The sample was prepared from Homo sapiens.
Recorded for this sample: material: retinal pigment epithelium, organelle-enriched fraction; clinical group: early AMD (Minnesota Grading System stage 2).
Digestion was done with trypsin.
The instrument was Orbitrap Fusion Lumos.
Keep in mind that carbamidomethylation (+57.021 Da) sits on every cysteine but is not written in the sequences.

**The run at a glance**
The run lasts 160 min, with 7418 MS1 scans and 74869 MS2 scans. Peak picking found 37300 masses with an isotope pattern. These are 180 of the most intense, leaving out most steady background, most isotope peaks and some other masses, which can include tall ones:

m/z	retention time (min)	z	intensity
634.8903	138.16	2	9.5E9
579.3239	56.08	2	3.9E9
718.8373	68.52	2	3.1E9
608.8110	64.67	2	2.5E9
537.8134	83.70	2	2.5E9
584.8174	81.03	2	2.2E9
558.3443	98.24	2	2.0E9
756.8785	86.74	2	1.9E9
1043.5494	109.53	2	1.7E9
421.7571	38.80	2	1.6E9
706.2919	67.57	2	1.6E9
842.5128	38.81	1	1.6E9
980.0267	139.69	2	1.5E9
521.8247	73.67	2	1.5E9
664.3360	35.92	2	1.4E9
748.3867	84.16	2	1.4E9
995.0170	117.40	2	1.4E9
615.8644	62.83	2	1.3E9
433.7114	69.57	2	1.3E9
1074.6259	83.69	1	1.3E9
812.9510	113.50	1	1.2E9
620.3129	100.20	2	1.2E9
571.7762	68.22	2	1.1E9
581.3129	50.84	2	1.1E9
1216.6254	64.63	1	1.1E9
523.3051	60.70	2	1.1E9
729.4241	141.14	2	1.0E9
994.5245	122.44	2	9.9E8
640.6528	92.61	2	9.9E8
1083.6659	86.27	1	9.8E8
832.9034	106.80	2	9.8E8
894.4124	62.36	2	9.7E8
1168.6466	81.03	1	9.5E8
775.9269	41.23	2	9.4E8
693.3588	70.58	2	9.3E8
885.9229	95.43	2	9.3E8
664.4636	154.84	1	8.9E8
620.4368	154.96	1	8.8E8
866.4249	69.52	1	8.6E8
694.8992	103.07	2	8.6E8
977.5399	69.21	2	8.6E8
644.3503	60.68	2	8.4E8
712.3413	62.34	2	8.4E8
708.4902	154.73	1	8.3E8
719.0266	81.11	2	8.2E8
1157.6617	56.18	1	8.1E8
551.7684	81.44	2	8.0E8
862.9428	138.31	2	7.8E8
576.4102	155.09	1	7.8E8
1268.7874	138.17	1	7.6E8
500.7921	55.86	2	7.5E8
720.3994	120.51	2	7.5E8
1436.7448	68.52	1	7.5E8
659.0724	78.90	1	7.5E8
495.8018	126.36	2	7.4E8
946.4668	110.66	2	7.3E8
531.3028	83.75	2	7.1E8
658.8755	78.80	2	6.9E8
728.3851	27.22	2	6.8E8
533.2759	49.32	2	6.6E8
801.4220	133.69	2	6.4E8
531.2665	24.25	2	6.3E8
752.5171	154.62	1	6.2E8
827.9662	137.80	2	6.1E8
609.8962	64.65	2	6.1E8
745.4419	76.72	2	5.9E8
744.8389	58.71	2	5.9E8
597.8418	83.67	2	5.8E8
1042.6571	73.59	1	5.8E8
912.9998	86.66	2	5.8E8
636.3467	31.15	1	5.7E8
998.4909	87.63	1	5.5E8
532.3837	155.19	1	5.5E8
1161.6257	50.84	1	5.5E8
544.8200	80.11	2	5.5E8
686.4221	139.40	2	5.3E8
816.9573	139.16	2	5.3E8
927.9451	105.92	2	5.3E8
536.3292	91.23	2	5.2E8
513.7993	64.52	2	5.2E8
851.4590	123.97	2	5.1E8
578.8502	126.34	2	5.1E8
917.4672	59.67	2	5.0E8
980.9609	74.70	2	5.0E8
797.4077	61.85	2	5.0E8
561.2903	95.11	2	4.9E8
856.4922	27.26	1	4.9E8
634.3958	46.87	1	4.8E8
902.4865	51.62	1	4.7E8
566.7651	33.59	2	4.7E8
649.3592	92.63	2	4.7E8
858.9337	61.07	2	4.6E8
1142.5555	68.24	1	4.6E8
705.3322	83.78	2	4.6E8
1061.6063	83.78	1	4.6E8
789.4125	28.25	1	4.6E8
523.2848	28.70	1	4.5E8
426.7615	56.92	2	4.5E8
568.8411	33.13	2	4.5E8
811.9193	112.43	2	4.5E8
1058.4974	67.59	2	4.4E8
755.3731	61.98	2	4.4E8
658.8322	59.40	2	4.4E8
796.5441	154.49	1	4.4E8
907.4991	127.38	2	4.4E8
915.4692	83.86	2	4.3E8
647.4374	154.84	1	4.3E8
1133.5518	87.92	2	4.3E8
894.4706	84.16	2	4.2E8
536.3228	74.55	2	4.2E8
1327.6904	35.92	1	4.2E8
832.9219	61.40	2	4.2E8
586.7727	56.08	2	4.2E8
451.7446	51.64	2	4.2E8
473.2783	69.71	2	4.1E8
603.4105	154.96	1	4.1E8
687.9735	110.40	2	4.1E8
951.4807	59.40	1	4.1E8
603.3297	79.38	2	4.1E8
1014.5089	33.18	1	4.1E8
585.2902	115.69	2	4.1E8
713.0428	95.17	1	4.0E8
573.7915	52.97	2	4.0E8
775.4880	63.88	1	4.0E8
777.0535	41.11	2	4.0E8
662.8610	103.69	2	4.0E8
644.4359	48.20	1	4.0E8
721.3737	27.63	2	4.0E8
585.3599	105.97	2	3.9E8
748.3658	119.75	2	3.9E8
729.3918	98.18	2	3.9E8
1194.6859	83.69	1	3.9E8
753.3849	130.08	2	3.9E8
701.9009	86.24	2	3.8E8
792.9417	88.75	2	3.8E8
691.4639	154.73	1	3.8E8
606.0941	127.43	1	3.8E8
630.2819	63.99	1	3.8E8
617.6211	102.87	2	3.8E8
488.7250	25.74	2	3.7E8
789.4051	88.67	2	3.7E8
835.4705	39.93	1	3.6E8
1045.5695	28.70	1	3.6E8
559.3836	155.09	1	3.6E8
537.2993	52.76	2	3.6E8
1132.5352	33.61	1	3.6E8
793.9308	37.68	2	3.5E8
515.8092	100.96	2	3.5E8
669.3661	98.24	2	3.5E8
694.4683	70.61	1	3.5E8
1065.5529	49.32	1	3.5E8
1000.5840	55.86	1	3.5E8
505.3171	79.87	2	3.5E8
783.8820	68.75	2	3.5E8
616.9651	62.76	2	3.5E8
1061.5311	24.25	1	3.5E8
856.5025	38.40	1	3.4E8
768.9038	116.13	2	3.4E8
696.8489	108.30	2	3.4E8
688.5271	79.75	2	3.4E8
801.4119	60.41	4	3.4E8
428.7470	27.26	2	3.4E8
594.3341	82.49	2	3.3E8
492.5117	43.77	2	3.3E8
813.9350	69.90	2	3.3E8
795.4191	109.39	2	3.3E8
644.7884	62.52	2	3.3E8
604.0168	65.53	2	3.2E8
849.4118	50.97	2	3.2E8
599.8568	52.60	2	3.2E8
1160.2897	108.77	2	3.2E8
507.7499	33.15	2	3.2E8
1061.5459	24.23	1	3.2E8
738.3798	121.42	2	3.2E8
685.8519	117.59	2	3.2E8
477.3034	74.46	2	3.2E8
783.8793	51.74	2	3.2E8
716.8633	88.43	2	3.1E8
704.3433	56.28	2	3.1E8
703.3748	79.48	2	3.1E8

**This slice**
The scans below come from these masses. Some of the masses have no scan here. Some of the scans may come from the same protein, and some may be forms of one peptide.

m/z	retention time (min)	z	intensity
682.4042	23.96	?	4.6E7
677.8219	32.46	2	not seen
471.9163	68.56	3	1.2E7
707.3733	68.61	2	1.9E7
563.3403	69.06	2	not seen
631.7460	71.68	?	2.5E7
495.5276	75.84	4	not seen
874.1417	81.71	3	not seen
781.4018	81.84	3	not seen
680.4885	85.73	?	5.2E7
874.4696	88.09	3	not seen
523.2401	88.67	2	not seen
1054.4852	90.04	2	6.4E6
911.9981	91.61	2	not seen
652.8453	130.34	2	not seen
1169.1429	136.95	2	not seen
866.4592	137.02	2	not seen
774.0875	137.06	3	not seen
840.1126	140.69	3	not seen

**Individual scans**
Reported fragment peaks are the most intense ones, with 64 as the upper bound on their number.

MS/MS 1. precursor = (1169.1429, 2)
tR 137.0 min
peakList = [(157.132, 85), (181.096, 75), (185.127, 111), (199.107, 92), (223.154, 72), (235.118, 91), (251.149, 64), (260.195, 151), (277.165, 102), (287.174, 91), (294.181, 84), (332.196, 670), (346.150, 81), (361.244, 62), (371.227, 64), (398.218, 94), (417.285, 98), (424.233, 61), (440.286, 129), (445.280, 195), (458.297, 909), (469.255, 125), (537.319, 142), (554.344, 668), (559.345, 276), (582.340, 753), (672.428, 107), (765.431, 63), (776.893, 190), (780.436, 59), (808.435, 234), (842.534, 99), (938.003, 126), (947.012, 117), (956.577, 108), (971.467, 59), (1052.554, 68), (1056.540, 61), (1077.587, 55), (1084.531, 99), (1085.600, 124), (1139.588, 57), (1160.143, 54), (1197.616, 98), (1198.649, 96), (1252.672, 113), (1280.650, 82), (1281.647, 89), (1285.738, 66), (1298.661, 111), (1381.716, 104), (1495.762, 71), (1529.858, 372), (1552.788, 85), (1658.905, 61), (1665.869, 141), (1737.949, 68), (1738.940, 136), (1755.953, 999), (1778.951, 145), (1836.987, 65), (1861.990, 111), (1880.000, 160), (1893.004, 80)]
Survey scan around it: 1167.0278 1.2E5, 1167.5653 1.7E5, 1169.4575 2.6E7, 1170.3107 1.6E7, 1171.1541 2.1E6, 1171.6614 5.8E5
Fragment annotation:
- 157.132: a2+
- 181.096: int TP-H2O
- 185.127: b2+
- 199.107: int TP
- 223.154: int LH-CO
- 235.118: int HP
- 251.149: int LH
- 260.195: y2+
- 332.196: b3+
- 361.244: y3+
- 398.218: int FLH
- 417.285: a4+
- 440.286: y4-H2O+
- 445.280: b4+
- 458.297: y4+
- 554.344: a5+
- 559.345: y5+
- 582.340: b5+
- 672.428: y6+
- 765.431: y14++
- 776.893: b14++
- 780.436: a7+
- 808.435: b7+
- 842.534: y8+
- 938.003: y17-H2O++
- 947.012: y17++
- 956.577: y9+
- 1052.554: b9+
- 1139.588: b10+
- 1160.143: prec-H2O++
- 1252.672: b11+
- 1285.738: y12+
- 1381.716: b12+
- 1495.762: b13+
- 1529.858: y14+
- 1552.788: b14+
- 1658.905: y15+
- 1665.869: b15+
- 1737.949: y16-H2O+
- 1738.940: y16-NH3+
- 1755.953: y16+
- 1778.951: b16+
- 1861.990: b17-H2O+
- 1880.000: b17+
- 1893.004: y17+
Candidate peptides:
1) AIFLHPEPFSIENGLLTPTLK (99%)

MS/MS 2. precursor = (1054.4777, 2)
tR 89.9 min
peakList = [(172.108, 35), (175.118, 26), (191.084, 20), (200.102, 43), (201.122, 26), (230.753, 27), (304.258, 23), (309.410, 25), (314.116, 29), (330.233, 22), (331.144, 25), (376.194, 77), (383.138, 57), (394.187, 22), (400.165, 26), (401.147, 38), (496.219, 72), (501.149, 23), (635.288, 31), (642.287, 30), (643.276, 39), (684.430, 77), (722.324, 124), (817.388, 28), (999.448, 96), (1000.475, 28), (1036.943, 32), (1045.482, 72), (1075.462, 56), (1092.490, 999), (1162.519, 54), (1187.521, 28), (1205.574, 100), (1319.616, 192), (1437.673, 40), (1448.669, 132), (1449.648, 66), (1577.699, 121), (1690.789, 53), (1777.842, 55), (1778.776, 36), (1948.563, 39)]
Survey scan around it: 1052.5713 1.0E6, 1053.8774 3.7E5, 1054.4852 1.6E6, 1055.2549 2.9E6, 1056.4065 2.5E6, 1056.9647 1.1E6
Fragment annotation:
- 172.108: a2+
- 175.118: y1+
- 200.102: b2+
- 201.122: int SL
- 314.116: b3-NH3+
- 331.144: b3+
- 376.194: y3+
- 400.165: b4-H2O+
- 401.147: b4-NH3+
- 635.288: y5+
- 642.287: b6-H2O+
- 643.276: b6-NH3+
- 722.324: y6+
- 817.388: y7-H2O+
- 999.448: b9-NH3+
- 1045.482: prec-H2O++
- 1075.462: y9-NH3+
- 1092.490: y9+
- 1205.574: y10+
- 1319.616: y11+
- 1448.669: y12+
- 1577.699: y13+
- 1690.789: y14+
Candidate peptides:
1) QAMSLEENLPCISCVSNR (99%)

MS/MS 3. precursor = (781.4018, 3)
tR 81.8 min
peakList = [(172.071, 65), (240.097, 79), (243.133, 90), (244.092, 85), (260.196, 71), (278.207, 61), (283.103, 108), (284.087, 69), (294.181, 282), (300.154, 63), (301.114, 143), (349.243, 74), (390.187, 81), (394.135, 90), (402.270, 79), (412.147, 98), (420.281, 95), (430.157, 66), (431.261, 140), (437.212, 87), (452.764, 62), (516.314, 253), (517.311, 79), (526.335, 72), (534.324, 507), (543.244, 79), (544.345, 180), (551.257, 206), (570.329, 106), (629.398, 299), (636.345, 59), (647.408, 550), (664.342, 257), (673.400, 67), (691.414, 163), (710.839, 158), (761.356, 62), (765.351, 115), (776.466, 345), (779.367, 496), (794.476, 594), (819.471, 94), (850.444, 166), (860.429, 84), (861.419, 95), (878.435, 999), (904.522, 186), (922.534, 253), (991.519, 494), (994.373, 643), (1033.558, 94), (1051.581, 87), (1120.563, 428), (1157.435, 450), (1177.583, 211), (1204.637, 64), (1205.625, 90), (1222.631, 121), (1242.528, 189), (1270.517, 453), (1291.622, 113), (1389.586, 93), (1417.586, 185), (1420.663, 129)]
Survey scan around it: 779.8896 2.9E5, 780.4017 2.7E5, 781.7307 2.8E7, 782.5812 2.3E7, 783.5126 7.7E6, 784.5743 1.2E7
Fragment annotation: nothing assigned
Candidate peptides: unassigned

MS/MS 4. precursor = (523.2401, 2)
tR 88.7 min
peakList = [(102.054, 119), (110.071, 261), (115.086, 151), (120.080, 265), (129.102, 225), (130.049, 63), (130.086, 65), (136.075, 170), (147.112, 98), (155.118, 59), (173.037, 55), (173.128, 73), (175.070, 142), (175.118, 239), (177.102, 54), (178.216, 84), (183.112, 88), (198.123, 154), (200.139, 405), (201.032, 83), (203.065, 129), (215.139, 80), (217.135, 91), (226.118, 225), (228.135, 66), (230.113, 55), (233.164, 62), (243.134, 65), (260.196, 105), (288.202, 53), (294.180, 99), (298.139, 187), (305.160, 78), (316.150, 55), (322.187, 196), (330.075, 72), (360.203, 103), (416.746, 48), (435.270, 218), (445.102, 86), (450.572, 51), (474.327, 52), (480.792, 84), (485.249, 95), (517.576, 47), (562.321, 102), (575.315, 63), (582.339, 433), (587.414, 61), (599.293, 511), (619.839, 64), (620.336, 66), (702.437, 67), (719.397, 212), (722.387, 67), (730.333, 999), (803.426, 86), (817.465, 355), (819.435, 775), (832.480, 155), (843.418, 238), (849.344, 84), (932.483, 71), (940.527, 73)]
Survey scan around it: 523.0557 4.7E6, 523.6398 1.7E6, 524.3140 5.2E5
Fragment annotation:
- 120.080: imm F
- 136.075: imm Y
- 175.070: a2+
- 175.118: y1+
- 203.065: b2+
- 298.139: b3-H2O+
- 305.160: y2-NH3+
- 316.150: b3+
- 322.187: y2+
- 485.249: y3+
- 599.293: y4+
- 730.333: y5+
- 843.418: y6+
Candidate peptides:
1) DSIMNYFR (99%)

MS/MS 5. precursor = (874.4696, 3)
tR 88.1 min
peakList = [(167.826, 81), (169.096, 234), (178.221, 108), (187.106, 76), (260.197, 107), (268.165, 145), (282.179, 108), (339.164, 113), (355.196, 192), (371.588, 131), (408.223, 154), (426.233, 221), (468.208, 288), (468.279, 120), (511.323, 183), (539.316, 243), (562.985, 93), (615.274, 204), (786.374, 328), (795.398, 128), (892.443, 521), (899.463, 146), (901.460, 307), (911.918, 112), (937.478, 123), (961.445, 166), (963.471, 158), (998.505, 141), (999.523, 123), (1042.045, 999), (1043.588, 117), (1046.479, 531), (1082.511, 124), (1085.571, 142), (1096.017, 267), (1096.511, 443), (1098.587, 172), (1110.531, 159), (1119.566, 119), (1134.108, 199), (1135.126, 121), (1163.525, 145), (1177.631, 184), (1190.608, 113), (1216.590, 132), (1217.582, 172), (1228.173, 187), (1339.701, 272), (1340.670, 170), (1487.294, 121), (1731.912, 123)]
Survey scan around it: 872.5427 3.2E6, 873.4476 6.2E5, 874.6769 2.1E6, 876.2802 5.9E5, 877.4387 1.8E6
Fragment annotation:
- 169.096: b2+
- 187.106: int VS
- 268.165: b3+
- 282.179: int ALP
- 355.196: b4+
- 408.223: b5-H2O+
- 426.233: b5+
- 468.279: int PVSAL
- 511.323: a6+
- 539.316: b6+
- 786.374: y8+
- 899.463: y9+
- 901.460: y19++
- 1042.045: y22++
- 1098.587: y23++
- 1134.108: y24++
- 1177.631: y25++
- 1339.701: y15+
Candidate peptides:
1) APVSALPLAPN[Deamidated]HLGGGAVVLGAESHASK (75%)

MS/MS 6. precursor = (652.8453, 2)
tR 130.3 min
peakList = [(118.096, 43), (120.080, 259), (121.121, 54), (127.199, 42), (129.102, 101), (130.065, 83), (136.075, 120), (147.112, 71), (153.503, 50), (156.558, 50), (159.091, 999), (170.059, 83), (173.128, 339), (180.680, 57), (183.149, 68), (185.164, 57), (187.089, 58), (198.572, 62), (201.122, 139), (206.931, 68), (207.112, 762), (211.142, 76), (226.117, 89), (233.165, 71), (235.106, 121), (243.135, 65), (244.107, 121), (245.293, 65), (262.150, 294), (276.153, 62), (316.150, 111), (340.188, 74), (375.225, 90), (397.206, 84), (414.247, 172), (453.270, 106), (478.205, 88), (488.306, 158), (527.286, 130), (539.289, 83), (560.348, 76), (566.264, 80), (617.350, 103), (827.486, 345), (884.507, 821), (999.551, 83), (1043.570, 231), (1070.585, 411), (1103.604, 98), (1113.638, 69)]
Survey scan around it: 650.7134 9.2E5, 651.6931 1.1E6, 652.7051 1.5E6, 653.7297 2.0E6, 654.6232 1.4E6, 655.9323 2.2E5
Fragment annotation:
- 120.080: imm F
- 129.102: y1-H2O+
- 147.112: y1+
- 159.091: imm W
- 183.149: int PL-CO
- 207.112: a2+
- 211.142: int PL
- 235.106: b2+
- 243.135: int LE
- 244.107: int WG
- 276.153: y2+
- 340.188: int PLE
- 375.225: y3+
- 397.206: int GPLE
- 414.247: y7++
- 453.270: int PLEL
- 478.205: b4+
- 488.306: y4+
- 527.286: y9-NH3++
- 617.350: y5+
- 827.486: y7+
- 884.507: y8+
- 1070.585: y9+
Candidate peptides:
1) SFWGPLELVEK (99%)

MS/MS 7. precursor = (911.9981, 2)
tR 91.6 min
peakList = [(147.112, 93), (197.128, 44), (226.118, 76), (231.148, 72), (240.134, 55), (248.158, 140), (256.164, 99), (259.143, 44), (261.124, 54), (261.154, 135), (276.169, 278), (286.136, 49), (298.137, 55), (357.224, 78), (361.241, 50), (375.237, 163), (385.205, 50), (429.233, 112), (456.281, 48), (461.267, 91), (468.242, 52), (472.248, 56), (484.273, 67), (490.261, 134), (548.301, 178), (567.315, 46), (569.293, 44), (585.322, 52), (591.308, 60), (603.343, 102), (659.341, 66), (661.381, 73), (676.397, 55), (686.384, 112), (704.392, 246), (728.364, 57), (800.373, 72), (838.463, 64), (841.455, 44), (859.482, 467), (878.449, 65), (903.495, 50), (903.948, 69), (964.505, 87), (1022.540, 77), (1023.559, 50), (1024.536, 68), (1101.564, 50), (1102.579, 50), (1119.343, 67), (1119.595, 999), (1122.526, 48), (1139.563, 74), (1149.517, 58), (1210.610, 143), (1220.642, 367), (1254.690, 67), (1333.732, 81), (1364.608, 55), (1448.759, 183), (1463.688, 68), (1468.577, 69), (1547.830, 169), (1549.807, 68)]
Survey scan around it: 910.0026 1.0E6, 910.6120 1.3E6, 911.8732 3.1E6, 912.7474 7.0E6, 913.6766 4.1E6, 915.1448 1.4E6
Fragment annotation:
- 147.112: y1+
- 259.143: b2-NH3+
- 261.154: y2+
- 276.169: b2+
- 357.224: b3-H2O+
- 375.237: b3+
- 429.233: int VDLT
- 456.281: int KVDL
- 461.267: y4+
- 472.248: b4-H2O+
- 490.261: b4+
- 548.301: y5+
- 603.343: b5+
- 661.381: y6+
- 676.397: a6+
- 686.384: b6-H2O+
- 704.392: b6+
- 838.463: y15++
- 859.482: y8+
- 964.505: b8+
- 1022.540: y9+
- 1102.579: y10-NH3+
- 1119.595: y10+
- 1220.642: y11+
- 1333.732: y12+
- 1448.759: y13+
- 1547.830: y14+
Candidate peptides:
1) FKVDLTPYPTISSINK (99%)
Another precursor seems to contribute: KEENLADWYSQVITK (2+, m/z 912.46): y2+ 248.158, y3+ 361.241, b7+ 800.373, y8+ 1024.536, y9+ 1139.563, b9+ 1149.517, b11+ 1364.608

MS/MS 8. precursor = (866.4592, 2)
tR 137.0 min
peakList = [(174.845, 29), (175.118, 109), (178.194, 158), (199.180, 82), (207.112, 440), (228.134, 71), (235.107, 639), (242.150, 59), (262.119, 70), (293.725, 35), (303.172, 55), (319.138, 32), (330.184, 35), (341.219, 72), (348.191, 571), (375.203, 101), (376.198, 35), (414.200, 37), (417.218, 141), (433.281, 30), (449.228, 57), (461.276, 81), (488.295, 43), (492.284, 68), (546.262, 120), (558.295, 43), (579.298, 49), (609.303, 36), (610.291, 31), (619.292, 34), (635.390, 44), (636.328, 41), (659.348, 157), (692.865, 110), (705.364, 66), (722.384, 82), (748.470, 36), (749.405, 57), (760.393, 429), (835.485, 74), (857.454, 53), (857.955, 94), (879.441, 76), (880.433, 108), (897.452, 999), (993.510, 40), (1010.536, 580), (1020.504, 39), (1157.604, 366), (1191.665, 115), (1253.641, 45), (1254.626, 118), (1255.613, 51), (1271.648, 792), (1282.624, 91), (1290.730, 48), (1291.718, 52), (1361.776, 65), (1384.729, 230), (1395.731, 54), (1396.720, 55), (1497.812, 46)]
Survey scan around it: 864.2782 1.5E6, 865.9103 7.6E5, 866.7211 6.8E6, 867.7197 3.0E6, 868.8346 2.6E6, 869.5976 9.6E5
Fragment annotation:
- 175.118: y1+
- 207.112: a2+
- 228.134: int IN
- 235.107: b2+
- 262.119: int NF
- 330.184: b3-H2O+
- 341.219: int LIN
- 348.191: b3+
- 375.203: int INF
- 417.218: y3+
- 433.281: a4+
- 449.228: y7++
- 461.276: b4+
- 546.262: y4+
- 558.295: b5-NH3+
- 579.298: y9++
- 636.328: y10++
- 659.348: y5+
- 692.865: y11++
- 705.364: b6-NH3+
- 722.384: b6+
- 749.405: y12++
- 760.393: y6+
- 857.454: prec-H2O++
- 857.955: prec-NH3++
- 879.441: y7-H2O+
- 880.433: y7-NH3+
- 897.452: y7+
- 993.510: y8-NH3+
- 1010.536: y8+
- 1157.604: y9+
- 1253.641: y10-H2O+
- 1254.626: y10-NH3+
- 1271.648: y10+
- 1384.729: y11+
- 1497.812: y12+
Candidate peptides:
1) SFLINFIHTLENQR (99%)

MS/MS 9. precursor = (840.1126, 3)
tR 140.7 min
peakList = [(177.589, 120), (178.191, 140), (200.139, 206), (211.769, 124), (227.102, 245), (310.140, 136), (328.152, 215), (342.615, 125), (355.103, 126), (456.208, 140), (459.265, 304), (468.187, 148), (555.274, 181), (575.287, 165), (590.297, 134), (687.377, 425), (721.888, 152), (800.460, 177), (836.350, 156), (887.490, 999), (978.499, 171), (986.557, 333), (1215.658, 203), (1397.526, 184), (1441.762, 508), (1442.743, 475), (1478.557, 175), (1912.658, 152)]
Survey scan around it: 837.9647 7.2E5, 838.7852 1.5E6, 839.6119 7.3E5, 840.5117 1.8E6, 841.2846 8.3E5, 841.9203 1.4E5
Fragment annotation:
- 227.102: int PE
- 456.208: int PETQ
- 459.265: y4+
- 555.274: int PETQV
- 590.297: b6+
- 687.377: y6+
- 800.460: y7+
- 887.490: y8+
- 978.499: b9+
- 986.557: y9+
- 1215.658: y11+
- 1441.762: y13+
Candidate peptides:
1) ATFAQALQFVPETQVSLLDNGLR (90%)

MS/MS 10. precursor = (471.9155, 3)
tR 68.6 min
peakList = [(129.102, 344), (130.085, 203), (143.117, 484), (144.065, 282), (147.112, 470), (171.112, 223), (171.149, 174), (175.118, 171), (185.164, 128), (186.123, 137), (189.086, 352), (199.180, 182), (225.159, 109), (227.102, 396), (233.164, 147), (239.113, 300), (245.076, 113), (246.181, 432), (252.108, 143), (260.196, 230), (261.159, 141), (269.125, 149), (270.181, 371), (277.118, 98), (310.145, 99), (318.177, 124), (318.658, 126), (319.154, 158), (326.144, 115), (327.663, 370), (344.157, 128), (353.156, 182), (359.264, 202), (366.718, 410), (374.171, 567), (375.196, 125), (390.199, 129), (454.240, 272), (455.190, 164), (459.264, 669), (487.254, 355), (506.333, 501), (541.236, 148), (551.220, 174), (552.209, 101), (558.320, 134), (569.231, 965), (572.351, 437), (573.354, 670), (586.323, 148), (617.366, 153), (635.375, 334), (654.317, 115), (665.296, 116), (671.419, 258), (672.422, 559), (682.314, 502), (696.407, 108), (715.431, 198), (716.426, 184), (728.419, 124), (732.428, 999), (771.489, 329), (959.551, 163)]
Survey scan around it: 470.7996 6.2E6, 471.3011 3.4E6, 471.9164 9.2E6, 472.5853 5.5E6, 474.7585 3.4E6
Fragment annotation:
- 129.102: y1-H2O+
- 130.085: y1-NH3+
- 147.112: y1+
- 189.086: a2+
- 246.181: y2+
- 353.156: int THN
- 359.264: y3+
- 366.718: y6++
- 374.171: int PEF
- 390.199: int EFI
- 455.190: b4+
- 487.254: int LPEF
- 506.333: y4+
- 541.236: a5+
- 551.220: b5-H2O+
- 552.209: b5-NH3+
- 569.231: b5+
- 586.323: int PEFIV
- 617.366: y5-H2O+
- 635.375: y5+
- 654.317: a6+
- 682.314: b6+
- 732.428: y6+
- 959.551: y8+
Candidate peptides:
1) DTTHNLPEFIVK (99%)
Another precursor seems to contribute: GIVVLGINR (2+, m/z 470.80): b2+ 171.112, y1+ 175.118, b3+ 270.181, y4+ 459.264, y5+ 572.351, y6+ 671.419

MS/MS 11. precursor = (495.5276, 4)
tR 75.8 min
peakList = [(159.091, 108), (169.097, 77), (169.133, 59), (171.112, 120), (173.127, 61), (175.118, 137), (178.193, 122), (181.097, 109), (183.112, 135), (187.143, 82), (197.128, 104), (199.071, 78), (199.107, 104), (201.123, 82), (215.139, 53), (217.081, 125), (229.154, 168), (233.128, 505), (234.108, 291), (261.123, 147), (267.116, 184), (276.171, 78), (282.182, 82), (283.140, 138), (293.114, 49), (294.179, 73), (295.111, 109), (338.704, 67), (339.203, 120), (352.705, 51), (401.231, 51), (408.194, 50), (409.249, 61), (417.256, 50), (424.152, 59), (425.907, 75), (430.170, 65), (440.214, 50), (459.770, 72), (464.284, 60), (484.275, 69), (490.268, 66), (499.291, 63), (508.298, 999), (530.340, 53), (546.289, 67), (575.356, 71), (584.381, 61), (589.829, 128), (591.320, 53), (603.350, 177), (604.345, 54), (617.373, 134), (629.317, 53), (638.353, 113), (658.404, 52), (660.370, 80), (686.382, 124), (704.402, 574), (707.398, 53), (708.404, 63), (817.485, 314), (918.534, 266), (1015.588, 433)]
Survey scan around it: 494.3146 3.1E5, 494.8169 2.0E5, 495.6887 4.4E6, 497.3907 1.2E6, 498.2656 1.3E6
Against scan 7, this peptide measures about 156.10 Da heavier. Shared peaks include that scan's b2+, b4+, b5+ and b6+. Moved by the same mass: scan 7's y2+ to 417.256 (y3+ here), y4+ to 617.373 (y5+ here), y6+ to 817.485 (y7+ here), y8+ to 1015.588 (y9+ here).
Fragment annotation:
- 171.112: int TP-CO
- 173.127: int IS-CO
- 175.118: y1+
- 181.097: int TP-H2O
- 183.112: int IS-H2O
- 187.143: int LT-CO
- 197.128: int LT-H2O
- 199.107: int TP
- 201.123: int IS
- 215.139: int LT
- 233.128: int PY-CO
- 261.123: int PY
- 276.171: b2+
- 339.203: y9+++
- 352.705: b6++
- 401.231: b7++
- 409.249: y7++
- 417.256: y3+
- 425.907: y11+++
- 459.770: y8++
- 490.268: b4+
- 499.291: y9-H2O++
- 508.298: y9++
- 530.340: y4+
- 575.356: a5+
- 589.829: y10++
- 603.350: b5+
- 617.373: y5+
- 638.353: b11++
- 660.370: prec+++
- 686.382: b6-H2O+
- 704.402: b6+
- 817.485: y7+
- 918.534: y8+
- 1015.588: y9+
Candidate peptides:
1) FKVDLTPYPTISSINKR (99%)

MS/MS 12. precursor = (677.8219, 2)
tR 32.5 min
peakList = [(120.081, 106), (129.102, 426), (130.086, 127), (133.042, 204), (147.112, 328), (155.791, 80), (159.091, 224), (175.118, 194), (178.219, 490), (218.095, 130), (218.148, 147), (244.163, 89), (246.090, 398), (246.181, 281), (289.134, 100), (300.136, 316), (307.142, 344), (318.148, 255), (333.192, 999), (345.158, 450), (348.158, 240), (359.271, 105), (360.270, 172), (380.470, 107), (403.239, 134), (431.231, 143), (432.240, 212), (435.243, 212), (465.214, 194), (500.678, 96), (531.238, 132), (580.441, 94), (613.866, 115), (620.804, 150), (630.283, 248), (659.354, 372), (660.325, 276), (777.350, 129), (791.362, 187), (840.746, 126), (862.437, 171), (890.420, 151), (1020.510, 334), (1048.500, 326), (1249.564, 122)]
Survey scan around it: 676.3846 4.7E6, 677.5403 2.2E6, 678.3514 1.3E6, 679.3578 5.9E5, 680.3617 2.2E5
Fragment annotation:
- 120.081: imm F
- 129.102: y1-H2O+
- 130.086: y1-NH3+
- 133.042: imm C(cam)
- 147.112: y1+
- 289.134: y2-H2O+
- 307.142: y2+
- 465.214: y4+
- 630.283: b5+
- 777.350: b6+
- 1020.510: a9+
- 1048.500: b9+
Candidate peptides:
1) DRTQEFLSACK (99%)

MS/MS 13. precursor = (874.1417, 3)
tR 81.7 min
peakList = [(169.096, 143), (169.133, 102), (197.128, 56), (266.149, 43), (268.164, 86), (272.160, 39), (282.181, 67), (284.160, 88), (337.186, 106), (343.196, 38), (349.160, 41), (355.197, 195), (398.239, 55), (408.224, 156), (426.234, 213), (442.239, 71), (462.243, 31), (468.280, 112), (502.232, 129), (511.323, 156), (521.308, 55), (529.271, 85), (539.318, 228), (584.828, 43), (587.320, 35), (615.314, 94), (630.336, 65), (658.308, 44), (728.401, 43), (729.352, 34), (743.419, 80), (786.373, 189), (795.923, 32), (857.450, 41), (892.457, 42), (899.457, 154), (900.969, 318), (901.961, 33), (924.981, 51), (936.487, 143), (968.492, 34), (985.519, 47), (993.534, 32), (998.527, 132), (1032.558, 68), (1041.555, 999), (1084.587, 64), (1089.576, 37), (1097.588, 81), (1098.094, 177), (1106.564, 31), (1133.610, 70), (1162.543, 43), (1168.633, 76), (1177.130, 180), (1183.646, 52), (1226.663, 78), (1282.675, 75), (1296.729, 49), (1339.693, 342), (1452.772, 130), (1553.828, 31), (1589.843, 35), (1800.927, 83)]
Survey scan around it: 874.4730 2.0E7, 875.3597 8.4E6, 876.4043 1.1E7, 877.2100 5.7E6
Fragment annotation:
- 169.096: b2+
- 169.133: int PV-CO
- 197.128: int PV
- 266.149: int PVS-H2O
- 268.164: b3+
- 272.160: int SAL
- 282.181: int ALP
- 284.160: int PVS
- 337.186: b4-H2O+
- 349.160: int PNH
- 355.197: b4+
- 398.239: a5+
- 408.224: b5-H2O+
- 426.234: b5+
- 442.239: y4+
- 462.243: int PNHL
- 468.280: int PVSAL
- 511.323: a6+
- 521.308: b6-H2O+
- 529.271: y5+
- 539.318: b6+
- 584.828: b12++
- 630.336: int PLAPNH
- 658.308: y6+
- 729.352: y7+
- 786.373: y8+
- 892.457: y19-NH3++
- 899.457: y9+
- 900.969: y19++
- 936.487: y20++
- 998.527: y10+
- 1032.558: y22-H2O++
- 1041.555: y22++
- 1089.576: y23-NH3++
- 1097.588: y11+
- 1098.094: y23++
- 1133.610: y24++
- 1168.633: b12+
- 1177.130: y25++
- 1226.663: y26++
- 1282.675: y14+
- 1339.693: y15+
- 1589.843: y17+
- 1800.927: y19+
Candidate peptides:
1) APVSALPLAPNHLGGGAVVLGAESHASK (99%)

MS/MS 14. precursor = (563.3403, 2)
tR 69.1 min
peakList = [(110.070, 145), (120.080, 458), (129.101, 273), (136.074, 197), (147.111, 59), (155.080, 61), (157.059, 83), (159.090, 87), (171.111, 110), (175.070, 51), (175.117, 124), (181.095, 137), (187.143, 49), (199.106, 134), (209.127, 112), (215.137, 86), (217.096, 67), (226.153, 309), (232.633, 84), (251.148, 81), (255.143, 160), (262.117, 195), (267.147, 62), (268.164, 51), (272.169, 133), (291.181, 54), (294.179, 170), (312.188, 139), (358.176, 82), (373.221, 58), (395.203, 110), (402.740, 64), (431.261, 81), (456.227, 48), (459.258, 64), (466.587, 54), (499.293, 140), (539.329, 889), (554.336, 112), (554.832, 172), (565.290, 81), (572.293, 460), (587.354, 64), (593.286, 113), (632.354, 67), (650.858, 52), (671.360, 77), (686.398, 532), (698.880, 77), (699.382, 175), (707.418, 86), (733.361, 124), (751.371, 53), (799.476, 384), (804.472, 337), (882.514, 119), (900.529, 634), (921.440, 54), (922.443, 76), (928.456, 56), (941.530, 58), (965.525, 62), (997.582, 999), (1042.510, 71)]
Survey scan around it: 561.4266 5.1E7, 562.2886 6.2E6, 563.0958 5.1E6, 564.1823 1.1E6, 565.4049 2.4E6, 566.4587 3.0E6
Fragment annotation:
- 120.080: imm F
- 171.111: int AV
- 175.117: y1+
- 181.095: int PT-H2O
- 187.143: int TL-CO
- 199.106: int PT
- 209.127: b2-NH3+
- 215.137: int TL
- 226.153: b2+
- 255.143: y2-NH3+
- 268.164: int PAV
- 272.169: y2+
- 294.179: b5++
- 312.188: int PTL
- 459.258: int PTLF
- 499.293: y9++
- 539.329: y5+
- 554.336: prec-H2O++
- 554.832: prec-NH3++
- 587.354: b5+
- 686.398: y6+
- 799.476: y7+
- 882.514: y8-H2O+
- 900.529: y8+
- 997.582: y9+
Candidate peptides:
1) KPTLFPAVPR (99%)

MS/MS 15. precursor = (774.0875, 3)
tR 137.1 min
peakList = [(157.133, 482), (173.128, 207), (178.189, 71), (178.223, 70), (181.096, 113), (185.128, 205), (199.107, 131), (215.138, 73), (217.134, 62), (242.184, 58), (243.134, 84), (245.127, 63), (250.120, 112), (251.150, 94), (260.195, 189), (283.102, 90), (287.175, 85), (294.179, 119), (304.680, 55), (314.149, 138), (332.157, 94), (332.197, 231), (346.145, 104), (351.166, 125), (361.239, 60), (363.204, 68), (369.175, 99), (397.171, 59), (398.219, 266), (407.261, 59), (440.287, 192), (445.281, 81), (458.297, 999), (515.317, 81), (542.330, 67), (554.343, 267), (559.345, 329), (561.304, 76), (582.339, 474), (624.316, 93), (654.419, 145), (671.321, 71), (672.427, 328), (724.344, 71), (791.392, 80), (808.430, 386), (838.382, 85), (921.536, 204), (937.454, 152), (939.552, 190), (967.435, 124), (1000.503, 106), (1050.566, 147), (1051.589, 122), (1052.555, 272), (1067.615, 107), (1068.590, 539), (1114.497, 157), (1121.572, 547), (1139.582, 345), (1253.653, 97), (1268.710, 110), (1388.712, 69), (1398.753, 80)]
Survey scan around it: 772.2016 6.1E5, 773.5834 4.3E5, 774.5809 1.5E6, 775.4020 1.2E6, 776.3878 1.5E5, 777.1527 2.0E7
Against scan 1, this peptide measures about 17.03 Da lighter. Recurring here: scan 1's b7+, b9+, b10+, y2+, y3+, y4+, y5+ and y6+. Moved by the same mass: scan 1's y9+ to 939.552, y12+ to 1268.710.
Fragment annotation:
- 157.133: a2+
- 181.096: int TP-H2O
- 185.128: b2+
- 199.107: int TP
- 215.138: int LT
- 217.134: int PF-CO
- 242.184: y2-H2O+
- 243.134: int IE
- 245.127: int PF
- 251.150: int LH
- 260.195: y2+
- 314.149: int PFS-H2O
- 332.157: int PFS
- 332.197: b3+
- 361.239: y3+
- 397.171: int IEN[Ammonia-loss]G
- 398.219: int FLH
- 440.287: y4-H2O+
- 445.281: b4+
- 458.297: y4+
- 554.343: a5+
- 559.345: y5+
- 582.339: b5+
- 654.419: y6-H2O+
- 672.427: y6+
- 808.430: b7+
- 921.536: y9-H2O+
- 939.552: y9+
- 1052.555: b9+
- 1068.590: y10+
- 1121.572: b10-H2O+
- 1139.582: b10+
- 1268.710: y12+
- 1398.753: y13-NH3+
Candidate peptides:
1) AIFLHPEPFSIEN[Ammonia-loss]GLLTPTLK (70%)

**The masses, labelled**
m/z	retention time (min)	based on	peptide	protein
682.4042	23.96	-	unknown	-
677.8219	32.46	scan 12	DRTQEFLSACK	STX5
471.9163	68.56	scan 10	DTTHNLPEFIVK	PLXNB2
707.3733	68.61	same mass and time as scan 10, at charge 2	DTTHNLPEFIVK	PLXNB2
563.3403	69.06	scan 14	KPTLFPAVPR	ACSL5
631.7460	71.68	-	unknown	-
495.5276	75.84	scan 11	FKVDLTPYPTISSINKR	GSTZ1
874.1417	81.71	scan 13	APVSALPLAPNHLGGGAVVLGAESHASK	STX5
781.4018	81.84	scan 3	unknown	-
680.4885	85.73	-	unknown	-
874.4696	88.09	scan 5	APVSALPLAPN[Deamidated]HLGGGAVVLGAESHASK (uncertain)	STX5, if the peptide is right
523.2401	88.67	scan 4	DSIMNYFR	CROT
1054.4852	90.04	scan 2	QAMSLEENLPCISCVSNR	PLXNB2
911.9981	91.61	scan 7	FKVDLTPYPTISSINK	GSTZ1
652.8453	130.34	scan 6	SFWGPLELVEK	RUFY3 (or a close relative)
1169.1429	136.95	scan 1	AIFLHPEPFSIENGLLTPTLK	ACSL5
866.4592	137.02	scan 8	SFLINFIHTLENQR	PLXNB2
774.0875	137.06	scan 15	AIFLHPEPFSIEN[Ammonia-loss]GLLTPTLK (uncertain)	ACSL5, if the peptide is right
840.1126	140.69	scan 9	ATFAQALQFVPETQVSLLDNGLR	UQCRC1

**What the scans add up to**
- Scans 1 and 14: 2 peptides of Long-chain-fatty-acid--CoA ligase 5 (ACSL5, Q9ULC5). These scans cover residues 344-353 and 640-660 of its 683 residues. Scan 15 may belong here too.
- Scans 2, 8 and 10: 3 peptides of Plexin-B2 (PLXNB2, O15031). These scans cover residues 617-634, 1165-1176 and 1327-1340 of its 1838 residues.
- Scans 7 and 11: 2 peptides of Maleylacetoacetate isomerase (GSTZ1, O43708). These scans cover residues 176-192 of its 216 residues.
- Scans 12 and 13: 2 peptides of Syntaxin-5 (STX5, Q13190). These scans cover residues 59-69 and 214-241 of its 355 residues. Scan 5 may belong here too.